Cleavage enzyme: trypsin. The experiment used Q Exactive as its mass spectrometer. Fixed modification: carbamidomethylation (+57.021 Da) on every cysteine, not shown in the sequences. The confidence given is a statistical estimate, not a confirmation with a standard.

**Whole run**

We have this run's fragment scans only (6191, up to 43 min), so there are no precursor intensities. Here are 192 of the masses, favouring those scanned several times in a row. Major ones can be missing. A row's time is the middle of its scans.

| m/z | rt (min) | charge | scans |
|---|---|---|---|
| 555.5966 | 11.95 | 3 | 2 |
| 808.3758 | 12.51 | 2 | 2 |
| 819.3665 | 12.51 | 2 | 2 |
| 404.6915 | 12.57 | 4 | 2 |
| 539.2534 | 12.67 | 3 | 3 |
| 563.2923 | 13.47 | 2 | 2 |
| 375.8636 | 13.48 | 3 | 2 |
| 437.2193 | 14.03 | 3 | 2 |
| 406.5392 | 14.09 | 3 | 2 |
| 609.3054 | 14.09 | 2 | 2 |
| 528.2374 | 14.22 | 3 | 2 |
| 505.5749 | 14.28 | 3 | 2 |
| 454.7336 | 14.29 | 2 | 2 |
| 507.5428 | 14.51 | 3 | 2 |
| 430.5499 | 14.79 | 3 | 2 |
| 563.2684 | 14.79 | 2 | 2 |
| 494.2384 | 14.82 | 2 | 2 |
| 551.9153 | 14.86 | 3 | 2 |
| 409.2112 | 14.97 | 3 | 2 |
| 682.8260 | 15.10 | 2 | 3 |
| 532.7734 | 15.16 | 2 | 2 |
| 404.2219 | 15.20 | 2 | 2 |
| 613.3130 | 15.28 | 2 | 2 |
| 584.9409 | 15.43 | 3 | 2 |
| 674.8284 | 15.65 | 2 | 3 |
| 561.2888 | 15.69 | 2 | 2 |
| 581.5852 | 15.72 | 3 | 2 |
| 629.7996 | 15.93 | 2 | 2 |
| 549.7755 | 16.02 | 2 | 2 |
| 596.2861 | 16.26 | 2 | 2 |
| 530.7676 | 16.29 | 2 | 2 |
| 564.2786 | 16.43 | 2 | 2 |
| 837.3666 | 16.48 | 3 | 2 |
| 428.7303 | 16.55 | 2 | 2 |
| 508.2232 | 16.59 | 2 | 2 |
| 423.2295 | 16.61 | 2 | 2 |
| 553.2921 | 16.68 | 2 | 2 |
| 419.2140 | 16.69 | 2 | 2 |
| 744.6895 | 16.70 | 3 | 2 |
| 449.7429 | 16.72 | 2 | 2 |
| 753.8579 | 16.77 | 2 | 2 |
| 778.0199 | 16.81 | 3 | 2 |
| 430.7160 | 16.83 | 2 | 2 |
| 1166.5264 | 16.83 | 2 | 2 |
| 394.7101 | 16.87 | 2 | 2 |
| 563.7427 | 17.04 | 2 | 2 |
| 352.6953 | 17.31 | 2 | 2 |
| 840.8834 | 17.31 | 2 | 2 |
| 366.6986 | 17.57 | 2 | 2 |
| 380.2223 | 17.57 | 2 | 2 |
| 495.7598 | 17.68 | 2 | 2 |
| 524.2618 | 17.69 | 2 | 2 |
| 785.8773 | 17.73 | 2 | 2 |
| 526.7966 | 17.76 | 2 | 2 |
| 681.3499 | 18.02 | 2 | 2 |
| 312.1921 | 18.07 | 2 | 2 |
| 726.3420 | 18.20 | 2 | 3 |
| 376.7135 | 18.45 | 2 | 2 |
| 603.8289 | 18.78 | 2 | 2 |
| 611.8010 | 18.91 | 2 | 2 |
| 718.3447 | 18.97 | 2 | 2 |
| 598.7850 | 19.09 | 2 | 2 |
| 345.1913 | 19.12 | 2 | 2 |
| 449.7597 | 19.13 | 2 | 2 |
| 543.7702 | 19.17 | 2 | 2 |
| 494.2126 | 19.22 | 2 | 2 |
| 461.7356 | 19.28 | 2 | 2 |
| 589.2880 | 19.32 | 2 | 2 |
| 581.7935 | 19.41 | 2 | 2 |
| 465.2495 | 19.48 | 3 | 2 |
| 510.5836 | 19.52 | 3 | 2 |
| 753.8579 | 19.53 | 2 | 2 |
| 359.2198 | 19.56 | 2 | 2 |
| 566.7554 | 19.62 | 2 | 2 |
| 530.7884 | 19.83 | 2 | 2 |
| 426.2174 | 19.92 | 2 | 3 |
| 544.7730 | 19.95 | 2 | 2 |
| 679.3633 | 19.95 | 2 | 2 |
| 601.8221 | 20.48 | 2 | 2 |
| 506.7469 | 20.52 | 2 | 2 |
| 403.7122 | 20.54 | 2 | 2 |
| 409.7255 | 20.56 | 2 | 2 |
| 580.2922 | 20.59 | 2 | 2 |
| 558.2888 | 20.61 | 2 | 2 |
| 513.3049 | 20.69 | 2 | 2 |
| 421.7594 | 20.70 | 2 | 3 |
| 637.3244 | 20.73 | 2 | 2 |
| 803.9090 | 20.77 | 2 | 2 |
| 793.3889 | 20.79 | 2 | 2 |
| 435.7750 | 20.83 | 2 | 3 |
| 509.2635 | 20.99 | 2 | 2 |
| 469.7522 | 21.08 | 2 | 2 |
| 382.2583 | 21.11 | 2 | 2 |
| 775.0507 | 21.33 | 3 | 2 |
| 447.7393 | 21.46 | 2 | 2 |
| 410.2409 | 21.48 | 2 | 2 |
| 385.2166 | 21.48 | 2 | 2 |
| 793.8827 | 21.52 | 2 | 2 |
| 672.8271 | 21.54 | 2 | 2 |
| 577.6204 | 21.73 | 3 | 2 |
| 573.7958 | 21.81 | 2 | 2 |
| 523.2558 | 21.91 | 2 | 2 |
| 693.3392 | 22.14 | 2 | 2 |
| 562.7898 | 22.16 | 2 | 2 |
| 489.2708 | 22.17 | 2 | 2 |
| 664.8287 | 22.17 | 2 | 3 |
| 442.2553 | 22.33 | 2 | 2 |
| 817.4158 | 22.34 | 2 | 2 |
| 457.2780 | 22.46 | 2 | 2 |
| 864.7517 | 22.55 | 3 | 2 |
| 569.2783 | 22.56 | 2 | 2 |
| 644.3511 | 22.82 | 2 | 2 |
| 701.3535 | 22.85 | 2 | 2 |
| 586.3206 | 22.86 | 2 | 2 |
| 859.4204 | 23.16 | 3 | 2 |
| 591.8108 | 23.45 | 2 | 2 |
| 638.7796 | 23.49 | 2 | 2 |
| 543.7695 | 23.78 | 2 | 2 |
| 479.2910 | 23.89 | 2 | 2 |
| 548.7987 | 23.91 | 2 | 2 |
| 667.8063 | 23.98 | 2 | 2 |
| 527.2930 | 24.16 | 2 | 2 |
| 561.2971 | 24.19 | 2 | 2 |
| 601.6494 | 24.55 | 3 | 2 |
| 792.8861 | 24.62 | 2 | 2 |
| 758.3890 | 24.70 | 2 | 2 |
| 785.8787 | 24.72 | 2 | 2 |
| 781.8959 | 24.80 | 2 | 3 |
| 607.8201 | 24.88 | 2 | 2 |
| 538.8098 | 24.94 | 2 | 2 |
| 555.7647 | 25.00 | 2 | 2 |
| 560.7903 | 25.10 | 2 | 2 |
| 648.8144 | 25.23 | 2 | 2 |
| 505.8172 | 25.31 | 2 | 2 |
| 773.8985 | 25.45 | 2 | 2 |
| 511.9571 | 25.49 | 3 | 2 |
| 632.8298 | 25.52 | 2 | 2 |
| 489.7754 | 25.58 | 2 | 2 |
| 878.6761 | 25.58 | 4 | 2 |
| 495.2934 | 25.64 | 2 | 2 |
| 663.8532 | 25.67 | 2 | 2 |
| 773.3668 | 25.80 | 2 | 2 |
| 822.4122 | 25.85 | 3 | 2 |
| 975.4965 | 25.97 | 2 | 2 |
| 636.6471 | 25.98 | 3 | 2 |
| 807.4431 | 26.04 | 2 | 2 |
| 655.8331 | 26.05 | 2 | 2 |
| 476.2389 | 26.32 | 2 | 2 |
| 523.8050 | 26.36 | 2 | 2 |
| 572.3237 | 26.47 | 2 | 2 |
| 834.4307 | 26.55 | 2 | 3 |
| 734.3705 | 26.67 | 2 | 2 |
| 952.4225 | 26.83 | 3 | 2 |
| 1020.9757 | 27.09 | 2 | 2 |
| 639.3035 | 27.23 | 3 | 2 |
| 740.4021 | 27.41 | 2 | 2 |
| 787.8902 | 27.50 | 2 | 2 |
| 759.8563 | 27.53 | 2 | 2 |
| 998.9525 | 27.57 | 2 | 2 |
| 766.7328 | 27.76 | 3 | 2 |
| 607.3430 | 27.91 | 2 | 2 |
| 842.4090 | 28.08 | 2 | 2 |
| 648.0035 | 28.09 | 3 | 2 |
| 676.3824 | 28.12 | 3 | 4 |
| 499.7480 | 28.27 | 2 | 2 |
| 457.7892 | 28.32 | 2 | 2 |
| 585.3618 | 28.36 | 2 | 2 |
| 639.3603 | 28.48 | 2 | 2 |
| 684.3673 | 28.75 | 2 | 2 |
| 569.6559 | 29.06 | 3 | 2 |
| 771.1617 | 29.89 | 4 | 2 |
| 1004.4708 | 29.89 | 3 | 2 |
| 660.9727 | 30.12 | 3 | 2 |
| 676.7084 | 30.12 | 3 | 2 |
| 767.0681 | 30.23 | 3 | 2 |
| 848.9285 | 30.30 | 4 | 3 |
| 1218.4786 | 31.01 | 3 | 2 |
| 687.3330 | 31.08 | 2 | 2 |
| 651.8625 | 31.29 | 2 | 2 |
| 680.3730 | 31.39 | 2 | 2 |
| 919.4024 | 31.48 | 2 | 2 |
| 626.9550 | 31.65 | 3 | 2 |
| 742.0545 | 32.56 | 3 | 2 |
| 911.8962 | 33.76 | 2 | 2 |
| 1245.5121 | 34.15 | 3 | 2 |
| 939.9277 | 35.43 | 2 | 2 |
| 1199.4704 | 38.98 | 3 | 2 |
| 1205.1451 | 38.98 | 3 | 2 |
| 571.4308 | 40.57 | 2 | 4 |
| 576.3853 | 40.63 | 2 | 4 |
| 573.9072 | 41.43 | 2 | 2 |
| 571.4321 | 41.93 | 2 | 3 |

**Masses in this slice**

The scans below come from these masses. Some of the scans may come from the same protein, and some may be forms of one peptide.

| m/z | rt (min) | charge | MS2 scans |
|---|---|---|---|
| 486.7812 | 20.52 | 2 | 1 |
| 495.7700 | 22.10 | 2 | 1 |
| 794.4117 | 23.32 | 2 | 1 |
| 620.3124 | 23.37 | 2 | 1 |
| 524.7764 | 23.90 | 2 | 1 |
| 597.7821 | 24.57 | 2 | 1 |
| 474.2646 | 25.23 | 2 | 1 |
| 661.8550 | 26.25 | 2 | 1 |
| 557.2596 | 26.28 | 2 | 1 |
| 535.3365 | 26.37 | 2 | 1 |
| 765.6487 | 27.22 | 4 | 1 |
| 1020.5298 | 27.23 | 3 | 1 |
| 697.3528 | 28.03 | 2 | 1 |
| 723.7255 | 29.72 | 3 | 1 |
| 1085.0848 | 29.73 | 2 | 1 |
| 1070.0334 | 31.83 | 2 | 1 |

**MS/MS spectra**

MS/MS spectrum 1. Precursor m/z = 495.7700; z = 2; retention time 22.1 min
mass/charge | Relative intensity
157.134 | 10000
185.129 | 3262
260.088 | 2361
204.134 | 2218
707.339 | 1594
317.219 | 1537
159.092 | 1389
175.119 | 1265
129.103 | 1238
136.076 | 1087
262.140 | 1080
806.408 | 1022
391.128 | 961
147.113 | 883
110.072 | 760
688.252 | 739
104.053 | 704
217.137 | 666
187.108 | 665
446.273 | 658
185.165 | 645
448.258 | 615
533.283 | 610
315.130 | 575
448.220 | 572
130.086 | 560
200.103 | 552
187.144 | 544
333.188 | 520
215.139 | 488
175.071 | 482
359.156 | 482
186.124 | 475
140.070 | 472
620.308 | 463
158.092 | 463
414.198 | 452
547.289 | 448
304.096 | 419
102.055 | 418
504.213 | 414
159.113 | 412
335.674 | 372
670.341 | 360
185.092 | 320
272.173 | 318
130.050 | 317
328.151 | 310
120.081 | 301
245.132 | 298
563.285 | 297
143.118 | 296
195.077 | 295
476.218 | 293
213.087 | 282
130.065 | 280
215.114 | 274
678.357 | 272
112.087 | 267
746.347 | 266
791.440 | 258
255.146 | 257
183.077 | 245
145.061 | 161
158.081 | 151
Putative peptide: AIVSGDMLGK (very high, 99%)
Ions assigned: imm M (104.053); y1-H2O (129.103); y1-NH3 (130.086); SG internal (145.061); y1 (147.113); a2 (157.134); b2 (185.129); y2-H2O (186.124); y2-NH3 (187.108); y2 (204.134); ML-CO internal (217.137); ML internal (245.132); SGD internal (260.088); GDM internal (304.096); y3 (317.219); VSGD internal (359.156); SGDM internal (391.128); y4 (448.258); y5 (563.285); y6 (620.308); y7 (707.339); y8 (806.408)

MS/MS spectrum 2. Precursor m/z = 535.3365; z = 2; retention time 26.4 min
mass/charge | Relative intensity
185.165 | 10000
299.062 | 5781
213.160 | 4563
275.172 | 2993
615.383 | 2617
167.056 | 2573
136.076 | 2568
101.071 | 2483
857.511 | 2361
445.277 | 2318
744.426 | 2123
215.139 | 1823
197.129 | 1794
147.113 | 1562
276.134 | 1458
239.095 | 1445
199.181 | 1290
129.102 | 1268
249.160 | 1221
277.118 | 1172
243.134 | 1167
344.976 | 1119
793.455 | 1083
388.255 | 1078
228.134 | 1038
Putative peptide: VLLEGLGIGAK (very high, 99%)
Ions assigned: y1-H2O (129.102); y1 (147.113); a2 (185.165); b2 (213.160); LE-CO internal (215.139); GLG internal (228.134); LE internal (243.134); y3 (275.172); y4 (388.255); y5 (445.277); y7 (615.383); y8 (744.426); y9 (857.511)

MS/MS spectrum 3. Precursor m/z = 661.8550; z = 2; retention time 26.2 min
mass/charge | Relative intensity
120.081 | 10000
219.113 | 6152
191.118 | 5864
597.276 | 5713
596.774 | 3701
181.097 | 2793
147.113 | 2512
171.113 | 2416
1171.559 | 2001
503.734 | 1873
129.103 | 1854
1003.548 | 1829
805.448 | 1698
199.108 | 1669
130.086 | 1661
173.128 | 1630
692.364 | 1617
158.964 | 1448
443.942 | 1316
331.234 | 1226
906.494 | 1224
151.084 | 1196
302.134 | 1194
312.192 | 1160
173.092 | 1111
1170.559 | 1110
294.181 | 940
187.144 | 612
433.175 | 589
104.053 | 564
Putative peptide: FATPTLMTEAIK (very high, 99%)
Ions assigned: imm M (104.053); imm F (120.081); y1-H2O (129.103); y1-NH3 (130.086); y1 (147.113); TP-CO internal (171.113); AT internal (173.092); TP-H2O internal (181.097); a2 (191.118); TP internal (199.108); b2 (219.113); PTL-H2O internal (294.181); TEA internal (302.134); PTL internal (312.192); y3 (331.234); MTEA internal (433.175); y6 (692.364); y7 (805.448); y8 (906.494); y9 (1003.548)

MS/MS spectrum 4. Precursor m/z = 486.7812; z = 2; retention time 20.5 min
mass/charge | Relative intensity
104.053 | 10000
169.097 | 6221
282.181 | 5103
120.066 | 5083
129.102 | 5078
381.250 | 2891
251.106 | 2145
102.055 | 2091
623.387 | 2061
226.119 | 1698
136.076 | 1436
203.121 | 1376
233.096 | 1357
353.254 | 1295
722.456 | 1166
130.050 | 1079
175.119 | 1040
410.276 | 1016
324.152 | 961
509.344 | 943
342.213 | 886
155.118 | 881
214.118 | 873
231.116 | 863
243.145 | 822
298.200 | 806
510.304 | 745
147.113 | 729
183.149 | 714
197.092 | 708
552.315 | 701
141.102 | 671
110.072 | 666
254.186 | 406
Putative peptide: VNKPAIVMT (very high, 99%)
Ions assigned: y1-H2O (102.055); imm M (104.053); y1 (120.066); PA-CO internal (141.102); PA internal (169.097); b2-NH3 (197.092); VM-CO internal (203.121); b2 (214.118); VM internal (231.116); y2-H2O (233.096); NK internal (243.145); y2 (251.106); PAI internal (282.181); b3 (342.213); PAIV internal (381.250); KPAI internal (410.276); b5 (510.304); b6 (623.387); b7 (722.456)

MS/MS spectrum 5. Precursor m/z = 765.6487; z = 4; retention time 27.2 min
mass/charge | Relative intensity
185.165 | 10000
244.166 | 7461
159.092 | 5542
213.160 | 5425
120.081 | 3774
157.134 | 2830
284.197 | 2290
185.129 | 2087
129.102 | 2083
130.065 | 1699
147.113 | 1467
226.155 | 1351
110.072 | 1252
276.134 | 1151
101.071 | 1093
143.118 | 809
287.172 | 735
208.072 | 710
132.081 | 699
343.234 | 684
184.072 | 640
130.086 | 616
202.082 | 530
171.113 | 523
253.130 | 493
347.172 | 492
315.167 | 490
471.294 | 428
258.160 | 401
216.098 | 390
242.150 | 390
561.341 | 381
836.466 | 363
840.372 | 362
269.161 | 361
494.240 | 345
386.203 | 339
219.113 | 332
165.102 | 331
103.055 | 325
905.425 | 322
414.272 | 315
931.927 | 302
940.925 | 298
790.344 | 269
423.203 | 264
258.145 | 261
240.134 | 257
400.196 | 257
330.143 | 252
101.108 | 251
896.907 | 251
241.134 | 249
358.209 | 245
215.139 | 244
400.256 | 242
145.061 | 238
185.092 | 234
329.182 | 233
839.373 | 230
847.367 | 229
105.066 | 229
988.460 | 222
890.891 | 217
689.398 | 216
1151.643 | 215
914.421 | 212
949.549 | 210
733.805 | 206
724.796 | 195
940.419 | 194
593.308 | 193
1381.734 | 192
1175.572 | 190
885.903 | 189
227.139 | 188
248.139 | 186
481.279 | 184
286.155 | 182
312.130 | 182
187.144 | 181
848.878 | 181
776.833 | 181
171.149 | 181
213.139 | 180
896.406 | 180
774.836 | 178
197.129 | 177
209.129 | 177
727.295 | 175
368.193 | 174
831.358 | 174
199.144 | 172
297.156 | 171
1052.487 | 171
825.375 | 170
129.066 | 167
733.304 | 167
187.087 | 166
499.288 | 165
Putative peptide: VIALGSGIENDDKQHTTETTLFQFAVPK (high, 90%)
Ions assigned: imm Q (101.071); imm K (101.108); imm H (110.072); imm F (120.081); y1-H2O (129.102); y1-NH3 (130.086); LG-CO internal (143.118); GS internal (145.061); y1 (147.113); IA-CO internal (157.134); LG internal (171.113); GSG-H2O internal (184.072); IA internal (185.129); a2 (185.165); TL-CO internal (187.144); VP internal (197.129); GSG internal (202.082); b2 (213.160); TL internal (215.139); FA internal (219.113); y2-H2O (226.155); y2-NH3 (227.139); LGS-H2O internal (240.134); ALG internal (242.150); y2 (244.166); FQ-CO internal (248.139); LGS internal (258.145); FQ internal (276.134); b3 (284.197); LGSG internal (315.167); ALGS internal (329.182); y3 (343.234); QFA internal (347.172); y4 (414.272); FQF internal (423.203); FQFA internal (494.240); y5 (561.341); y6 (689.398); y7 (836.466); y8 (949.549); y10 (1151.643); y12 (1381.734)

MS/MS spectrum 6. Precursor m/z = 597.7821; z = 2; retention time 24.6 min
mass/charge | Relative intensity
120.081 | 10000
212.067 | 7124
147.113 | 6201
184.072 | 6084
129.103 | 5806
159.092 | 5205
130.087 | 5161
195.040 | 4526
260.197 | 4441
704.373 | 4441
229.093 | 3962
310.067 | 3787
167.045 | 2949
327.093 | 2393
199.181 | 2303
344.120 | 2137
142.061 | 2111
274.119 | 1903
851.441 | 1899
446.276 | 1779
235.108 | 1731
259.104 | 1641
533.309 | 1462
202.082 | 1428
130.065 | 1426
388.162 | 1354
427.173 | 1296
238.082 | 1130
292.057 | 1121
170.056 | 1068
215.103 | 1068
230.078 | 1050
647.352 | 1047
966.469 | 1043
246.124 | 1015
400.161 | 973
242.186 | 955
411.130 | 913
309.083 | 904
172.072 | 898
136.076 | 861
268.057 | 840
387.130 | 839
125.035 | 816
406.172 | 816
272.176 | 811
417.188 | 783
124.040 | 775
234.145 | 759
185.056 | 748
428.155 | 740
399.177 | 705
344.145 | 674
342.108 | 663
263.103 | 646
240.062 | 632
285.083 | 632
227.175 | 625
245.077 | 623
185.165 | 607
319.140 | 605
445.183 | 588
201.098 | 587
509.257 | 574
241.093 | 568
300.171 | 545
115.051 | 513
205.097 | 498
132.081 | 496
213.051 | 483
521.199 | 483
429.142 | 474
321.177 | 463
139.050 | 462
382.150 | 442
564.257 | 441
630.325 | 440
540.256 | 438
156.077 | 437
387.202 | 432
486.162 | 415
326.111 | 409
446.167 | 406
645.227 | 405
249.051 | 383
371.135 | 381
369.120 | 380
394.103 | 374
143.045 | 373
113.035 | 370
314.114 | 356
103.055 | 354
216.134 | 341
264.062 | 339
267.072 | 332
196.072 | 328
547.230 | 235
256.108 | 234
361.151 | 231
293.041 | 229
Putative peptide: NNDFGNSWLK (very high, 99%)
Ions assigned: imm F (120.081); y1-H2O (129.103); y1-NH3 (130.087); y1 (147.113); imm W (159.092); GN internal (172.072); NS-H2O internal (184.072); a2 (201.098); NS internal (202.082); FG internal (205.097); b2-NH3 (212.067); b2 (229.093); ND internal (230.078); DF-CO internal (235.108); GNS-H2O internal (241.093); y2-H2O (242.186); SW-CO internal (246.124); SW-H2O internal (256.108); GNS internal (259.104); y2 (260.197); DF internal (263.103); WL-CO internal (272.176); SW internal (274.119); WL internal (300.171); FGN internal (319.140); b3-H2O (326.111); b3-NH3 (327.093); b3 (344.120); SWL internal (387.202); NSW internal (388.162); FGNS internal (406.172); GNSW internal (445.183); y3 (446.276); y4 (533.309); y5-NH3 (630.325); b6-NH3 (645.227); y5 (647.352); y6 (704.373); y7 (851.441); y8 (966.469)

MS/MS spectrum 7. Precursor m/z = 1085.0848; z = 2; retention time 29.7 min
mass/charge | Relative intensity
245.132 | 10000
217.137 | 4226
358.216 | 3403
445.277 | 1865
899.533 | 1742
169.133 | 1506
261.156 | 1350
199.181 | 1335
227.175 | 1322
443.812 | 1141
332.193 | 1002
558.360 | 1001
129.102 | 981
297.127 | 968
Putative peptide: LMLINPTDSDAVGNAVILANK (high, 90%)
Ions assigned: y1-H2O (129.102); LI-CO internal (199.181); a2 (217.137); LI internal (227.175); b2 (245.132); y2 (261.156); y3 (332.193); b3 (358.216); y4 (445.277); y5 (558.360); y9 (899.533)

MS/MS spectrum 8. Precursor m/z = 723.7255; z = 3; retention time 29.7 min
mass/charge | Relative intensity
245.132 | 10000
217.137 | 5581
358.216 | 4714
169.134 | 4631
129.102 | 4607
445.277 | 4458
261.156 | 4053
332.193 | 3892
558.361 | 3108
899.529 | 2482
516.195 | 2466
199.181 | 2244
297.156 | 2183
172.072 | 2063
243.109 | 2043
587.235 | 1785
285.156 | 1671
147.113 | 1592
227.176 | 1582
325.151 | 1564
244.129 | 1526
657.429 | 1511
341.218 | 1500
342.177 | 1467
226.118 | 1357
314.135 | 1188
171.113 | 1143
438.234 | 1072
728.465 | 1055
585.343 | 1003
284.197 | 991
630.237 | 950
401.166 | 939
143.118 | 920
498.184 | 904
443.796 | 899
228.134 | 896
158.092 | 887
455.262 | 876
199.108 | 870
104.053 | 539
The same neutral mass as scan 7, at another charge and at about the same time. Shared peaks include that scan's b2, b3, y2, y3, y4, y5 and y9.
Putative peptide: LMLINPTDSDAVGNAVILANK (very high, 99%)
Ions assigned: imm M (104.053); y1-H2O (129.102); AV-CO internal (143.118); y1 (147.113); AV internal (171.113); GN internal (172.072); PT internal (199.108); LI-CO internal (199.181); a2 (217.137); LI internal (227.176); IN internal (228.134); GNA internal (243.109); y2-NH3 (244.129); b2 (245.132); y2 (261.156); AVI internal (284.197); NAV internal (285.156); PTD internal (314.135); y3 (332.193); LIN internal (341.218); AVGN internal (342.177); b3 (358.216); PTDS internal (401.166); y4 (445.277); PTDSD internal (516.195); y5 (558.361); b5 (585.343); y6 (657.429); y7 (728.465); y9 (899.529)

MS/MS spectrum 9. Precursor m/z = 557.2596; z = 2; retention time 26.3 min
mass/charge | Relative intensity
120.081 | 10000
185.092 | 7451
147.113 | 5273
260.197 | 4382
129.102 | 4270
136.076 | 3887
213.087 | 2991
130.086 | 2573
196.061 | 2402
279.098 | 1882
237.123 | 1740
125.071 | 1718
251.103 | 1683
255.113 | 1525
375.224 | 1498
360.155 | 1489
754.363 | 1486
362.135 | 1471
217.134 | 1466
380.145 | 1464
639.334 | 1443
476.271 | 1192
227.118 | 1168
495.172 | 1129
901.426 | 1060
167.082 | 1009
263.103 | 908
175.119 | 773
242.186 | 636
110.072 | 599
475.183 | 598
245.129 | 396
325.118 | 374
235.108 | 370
Putative peptide: DPFDYTDLK (very high, 99%)
Ions assigned: imm F (120.081); y1-H2O (129.102); y1-NH3 (130.086); imm Y (136.076); y1 (147.113); a2 (185.092); b2 (213.087); PF-CO internal (217.134); FD-CO internal (235.108); y2-H2O (242.186); PF internal (245.129); DY-CO internal (251.103); y2 (260.197); FD internal (263.103); DY internal (279.098); b3 (360.155); DYT-H2O internal (362.135); y3 (375.224); DYT internal (380.145); b4 (475.183); y4 (476.271); DYTD internal (495.172); y5 (639.334); y6 (754.363); y7 (901.426)

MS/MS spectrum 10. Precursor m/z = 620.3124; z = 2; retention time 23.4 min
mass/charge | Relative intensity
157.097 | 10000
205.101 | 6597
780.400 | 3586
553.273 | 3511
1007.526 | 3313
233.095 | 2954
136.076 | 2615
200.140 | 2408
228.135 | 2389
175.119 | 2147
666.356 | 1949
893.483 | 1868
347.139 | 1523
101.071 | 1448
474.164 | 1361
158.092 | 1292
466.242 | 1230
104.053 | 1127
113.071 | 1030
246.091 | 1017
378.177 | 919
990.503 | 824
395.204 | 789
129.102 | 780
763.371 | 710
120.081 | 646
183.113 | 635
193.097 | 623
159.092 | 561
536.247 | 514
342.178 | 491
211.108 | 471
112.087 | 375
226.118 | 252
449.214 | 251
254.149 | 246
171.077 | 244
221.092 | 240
Putative peptide: TMNLNLSAGYR (very high, 99%)
Ions assigned: imm M (104.053); imm R-NH3 (112.087); imm Y (136.076); y1-NH3 (158.092); y1 (175.119); GY-CO internal (193.097); NL-CO internal (200.140); a2 (205.101); GY internal (221.092); NL internal (228.135); b2 (233.095); MN internal (246.091); NLN internal (342.178); b3 (347.139); y3-NH3 (378.177); y3 (395.204); y4-NH3 (449.214); y4 (466.242); y5-NH3 (536.247); y5 (553.273); y6 (666.356); y7-NH3 (763.371); y7 (780.400); y8 (893.483); y9-NH3 (990.503); y9 (1007.526)

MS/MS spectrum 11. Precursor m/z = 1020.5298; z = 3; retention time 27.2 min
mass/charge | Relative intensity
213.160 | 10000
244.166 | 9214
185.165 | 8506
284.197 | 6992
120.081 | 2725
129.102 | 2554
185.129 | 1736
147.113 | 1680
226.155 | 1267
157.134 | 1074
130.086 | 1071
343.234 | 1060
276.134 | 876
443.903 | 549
The same neutral mass as scan 5, at another charge and at about the same time. Shared peaks include scan 5's b2, b3, y1, y2 and y3.
Putative peptide: VIALGSGIENDDKQHTTETTLFQFAVPK (low, 60%); or anything else (low, 40%)
Ions assigned: imm F (120.081); y1-H2O (129.102); y1-NH3 (130.086); y1 (147.113); IA-CO internal (157.134); IA internal (185.129); a2 (185.165); b2 (213.160); y2-H2O (226.155); y2 (244.166); FQ internal (276.134); b3 (284.197); y3 (343.234)

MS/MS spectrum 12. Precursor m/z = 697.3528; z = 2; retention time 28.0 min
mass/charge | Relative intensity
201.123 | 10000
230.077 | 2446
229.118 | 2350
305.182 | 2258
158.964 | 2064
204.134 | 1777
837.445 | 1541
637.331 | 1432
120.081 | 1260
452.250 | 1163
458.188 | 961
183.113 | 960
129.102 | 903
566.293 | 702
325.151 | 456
Putative peptide: DLNDVSLANFTGK (very high, 99%)
Ions assigned: imm F (120.081); y1-H2O (129.102); a2 (201.123); y2 (204.134); b2 (229.118); ND internal (230.077); y3 (305.182); b3-H2O (325.151); y4 (452.250); b4 (458.188); y5 (566.293); y6 (637.331); y8 (837.445)

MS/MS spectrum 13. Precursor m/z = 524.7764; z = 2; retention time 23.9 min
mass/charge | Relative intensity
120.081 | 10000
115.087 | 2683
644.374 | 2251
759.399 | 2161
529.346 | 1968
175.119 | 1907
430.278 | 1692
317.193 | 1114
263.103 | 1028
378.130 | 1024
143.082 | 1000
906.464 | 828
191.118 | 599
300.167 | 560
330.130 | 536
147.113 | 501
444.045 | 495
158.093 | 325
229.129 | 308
Putative peptide: AAFDDVIAAR (very high, 99%)
Ions assigned: a2 (115.087); imm F (120.081); b2 (143.082); y1-NH3 (158.093); y1 (175.119); y2-NH3 (229.129); FD internal (263.103); y3-NH3 (300.167); y3 (317.193); DDV internal (330.130); FDD internal (378.130); y4 (430.278); y5 (529.346); y6 (644.374); y7 (759.399); y8 (906.464)

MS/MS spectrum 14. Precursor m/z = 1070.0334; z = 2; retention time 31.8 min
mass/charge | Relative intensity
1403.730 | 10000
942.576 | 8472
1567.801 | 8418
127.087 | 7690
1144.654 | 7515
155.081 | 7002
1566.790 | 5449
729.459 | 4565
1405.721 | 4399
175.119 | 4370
Putative peptide: GPMSSLYGSDAMGGVINIITR (high, 90%)
Ions assigned: a2 (127.087); b2 (155.081); y1 (175.119); y6 (729.459); y9 (942.576); y11 (1144.654); y14 (1403.730); y15 (1566.790); y15+i (1567.801)

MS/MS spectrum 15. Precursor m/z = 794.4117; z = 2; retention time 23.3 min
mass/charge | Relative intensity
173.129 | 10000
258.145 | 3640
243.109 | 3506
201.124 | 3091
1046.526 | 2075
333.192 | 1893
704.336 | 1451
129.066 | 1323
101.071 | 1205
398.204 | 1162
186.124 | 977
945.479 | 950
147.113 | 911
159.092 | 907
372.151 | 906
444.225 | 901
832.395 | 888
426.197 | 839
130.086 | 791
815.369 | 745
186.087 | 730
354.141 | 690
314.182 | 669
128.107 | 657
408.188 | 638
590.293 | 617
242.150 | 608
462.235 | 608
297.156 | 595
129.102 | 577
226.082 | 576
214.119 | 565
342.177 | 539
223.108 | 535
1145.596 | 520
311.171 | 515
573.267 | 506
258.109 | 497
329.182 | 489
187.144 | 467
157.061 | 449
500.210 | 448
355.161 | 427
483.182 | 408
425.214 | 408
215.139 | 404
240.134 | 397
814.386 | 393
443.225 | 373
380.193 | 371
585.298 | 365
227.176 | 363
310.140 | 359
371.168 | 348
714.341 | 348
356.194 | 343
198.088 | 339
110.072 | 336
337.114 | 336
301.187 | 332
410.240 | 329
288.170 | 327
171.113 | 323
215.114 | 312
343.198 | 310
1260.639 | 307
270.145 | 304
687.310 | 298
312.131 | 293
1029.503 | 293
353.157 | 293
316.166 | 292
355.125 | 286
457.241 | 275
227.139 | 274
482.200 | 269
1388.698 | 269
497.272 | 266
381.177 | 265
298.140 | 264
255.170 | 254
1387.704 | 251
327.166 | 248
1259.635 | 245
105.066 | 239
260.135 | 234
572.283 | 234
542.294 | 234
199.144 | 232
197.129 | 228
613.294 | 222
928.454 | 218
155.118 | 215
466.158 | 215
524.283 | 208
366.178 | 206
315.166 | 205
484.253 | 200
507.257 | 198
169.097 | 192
Putative peptide: SIGANVTLQNQEWK (very high, 99%)
Ions assigned: imm Q (101.071); GA internal (129.066); y1-H2O (129.102); y1-NH3 (130.086); y1 (147.113); imm W (159.092); IG internal (171.113); a2 (173.129); AN internal (186.087); NV-CO internal (186.124); TL-CO internal (187.144); TL-H2O internal (197.129); b2 (201.124); NV internal (214.119); QN-CO internal (215.114); TL internal (215.139); b3-H2O (240.134); LQ internal (242.150); QN internal (243.109); QE internal (258.109); b3 (258.145); NVT-H2O internal (297.156); a4 (301.187); b4-H2O (311.171); NVT internal (315.166); y2-NH3 (316.166); b4 (329.182); y2 (333.192); GANV internal (342.177); TLQ internal (343.198); NQE-H2O internal (354.141); LQN internal (356.194); QNQ internal (371.168); NQE internal (372.151); b5-H2O (425.214); b5-NH3 (426.197); b5 (443.225); y3-H2O (444.225); TLQN internal (457.241); y3 (462.235); LQNQ internal (484.253); QNQE internal (500.210); b6-H2O (524.283); b6 (542.294); y4-H2O (572.283); y4-NH3 (573.267); y4 (590.293); y5-NH3 (687.310); y5 (704.336); y6-H2O (814.386); y6-NH3 (815.369); y6 (832.395); y7-NH3 (928.454); y7 (945.479); y8-NH3 (1029.503); y8 (1046.526); y9 (1145.596); y10 (1259.635); y10+i (1260.639); y12 (1387.704); y12+i (1388.698)

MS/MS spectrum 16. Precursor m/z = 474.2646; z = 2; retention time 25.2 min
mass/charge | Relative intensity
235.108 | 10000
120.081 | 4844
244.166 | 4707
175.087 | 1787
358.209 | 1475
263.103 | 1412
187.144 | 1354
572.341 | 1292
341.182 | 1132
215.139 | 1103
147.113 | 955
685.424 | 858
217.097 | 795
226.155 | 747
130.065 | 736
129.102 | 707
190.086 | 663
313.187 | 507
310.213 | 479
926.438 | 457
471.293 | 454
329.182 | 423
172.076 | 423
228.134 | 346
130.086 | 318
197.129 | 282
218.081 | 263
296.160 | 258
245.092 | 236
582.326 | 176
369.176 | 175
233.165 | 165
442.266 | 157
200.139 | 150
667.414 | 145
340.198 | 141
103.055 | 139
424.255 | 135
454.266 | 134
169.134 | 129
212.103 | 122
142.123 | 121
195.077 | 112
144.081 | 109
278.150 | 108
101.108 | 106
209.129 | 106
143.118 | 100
Putative peptide: DFLTINPK (very high, 99%)
Ions assigned: imm K (101.108); imm F (120.081); y1-H2O (129.102); y1-NH3 (130.086); y1 (147.113); LT-CO internal (187.144); LT-H2O internal (197.129); IN-CO internal (200.139); NP internal (212.103); LT internal (215.139); y2-H2O (226.155); IN internal (228.134); a2 (235.108); y2 (244.166); b2-H2O (245.092); b2 (263.103); TIN internal (329.182); y3-H2O (340.198); y3-NH3 (341.182); y3 (358.209); LTIN internal (442.266); y4-NH3 (454.266); y4 (471.293); y5 (572.341); y6-H2O (667.414); y6 (685.424)

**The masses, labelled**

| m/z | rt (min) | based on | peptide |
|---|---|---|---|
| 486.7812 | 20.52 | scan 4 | VNKPAIVMT |
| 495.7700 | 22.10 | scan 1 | AIVSGDMLGK |
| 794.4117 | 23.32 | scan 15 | SIGANVTLQNQEWK |
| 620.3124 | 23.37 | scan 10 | TMNLNLSAGYR |
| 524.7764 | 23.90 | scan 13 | AAFDDVIAAR |
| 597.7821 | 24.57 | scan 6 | NNDFGNSWLK |
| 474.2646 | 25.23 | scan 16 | DFLTINPK |
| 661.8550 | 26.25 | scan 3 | FATPTLMTEAIK |
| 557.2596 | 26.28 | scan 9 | DPFDYTDLK |
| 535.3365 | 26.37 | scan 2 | VLLEGLGIGAK |
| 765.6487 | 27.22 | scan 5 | VIALGSGIENDDKQHTTETTLFQFAVPK |
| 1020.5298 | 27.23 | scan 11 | VIALGSGIENDDKQHTTETTLFQFAVPK (uncertain) |
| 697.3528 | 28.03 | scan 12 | DLNDVSLANFTGK |
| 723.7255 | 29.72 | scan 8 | LMLINPTDSDAVGNAVILANK |
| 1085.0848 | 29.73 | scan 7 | LMLINPTDSDAVGNAVILANK |
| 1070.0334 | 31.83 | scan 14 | GPMSSLYGSDAMGGVINIITR |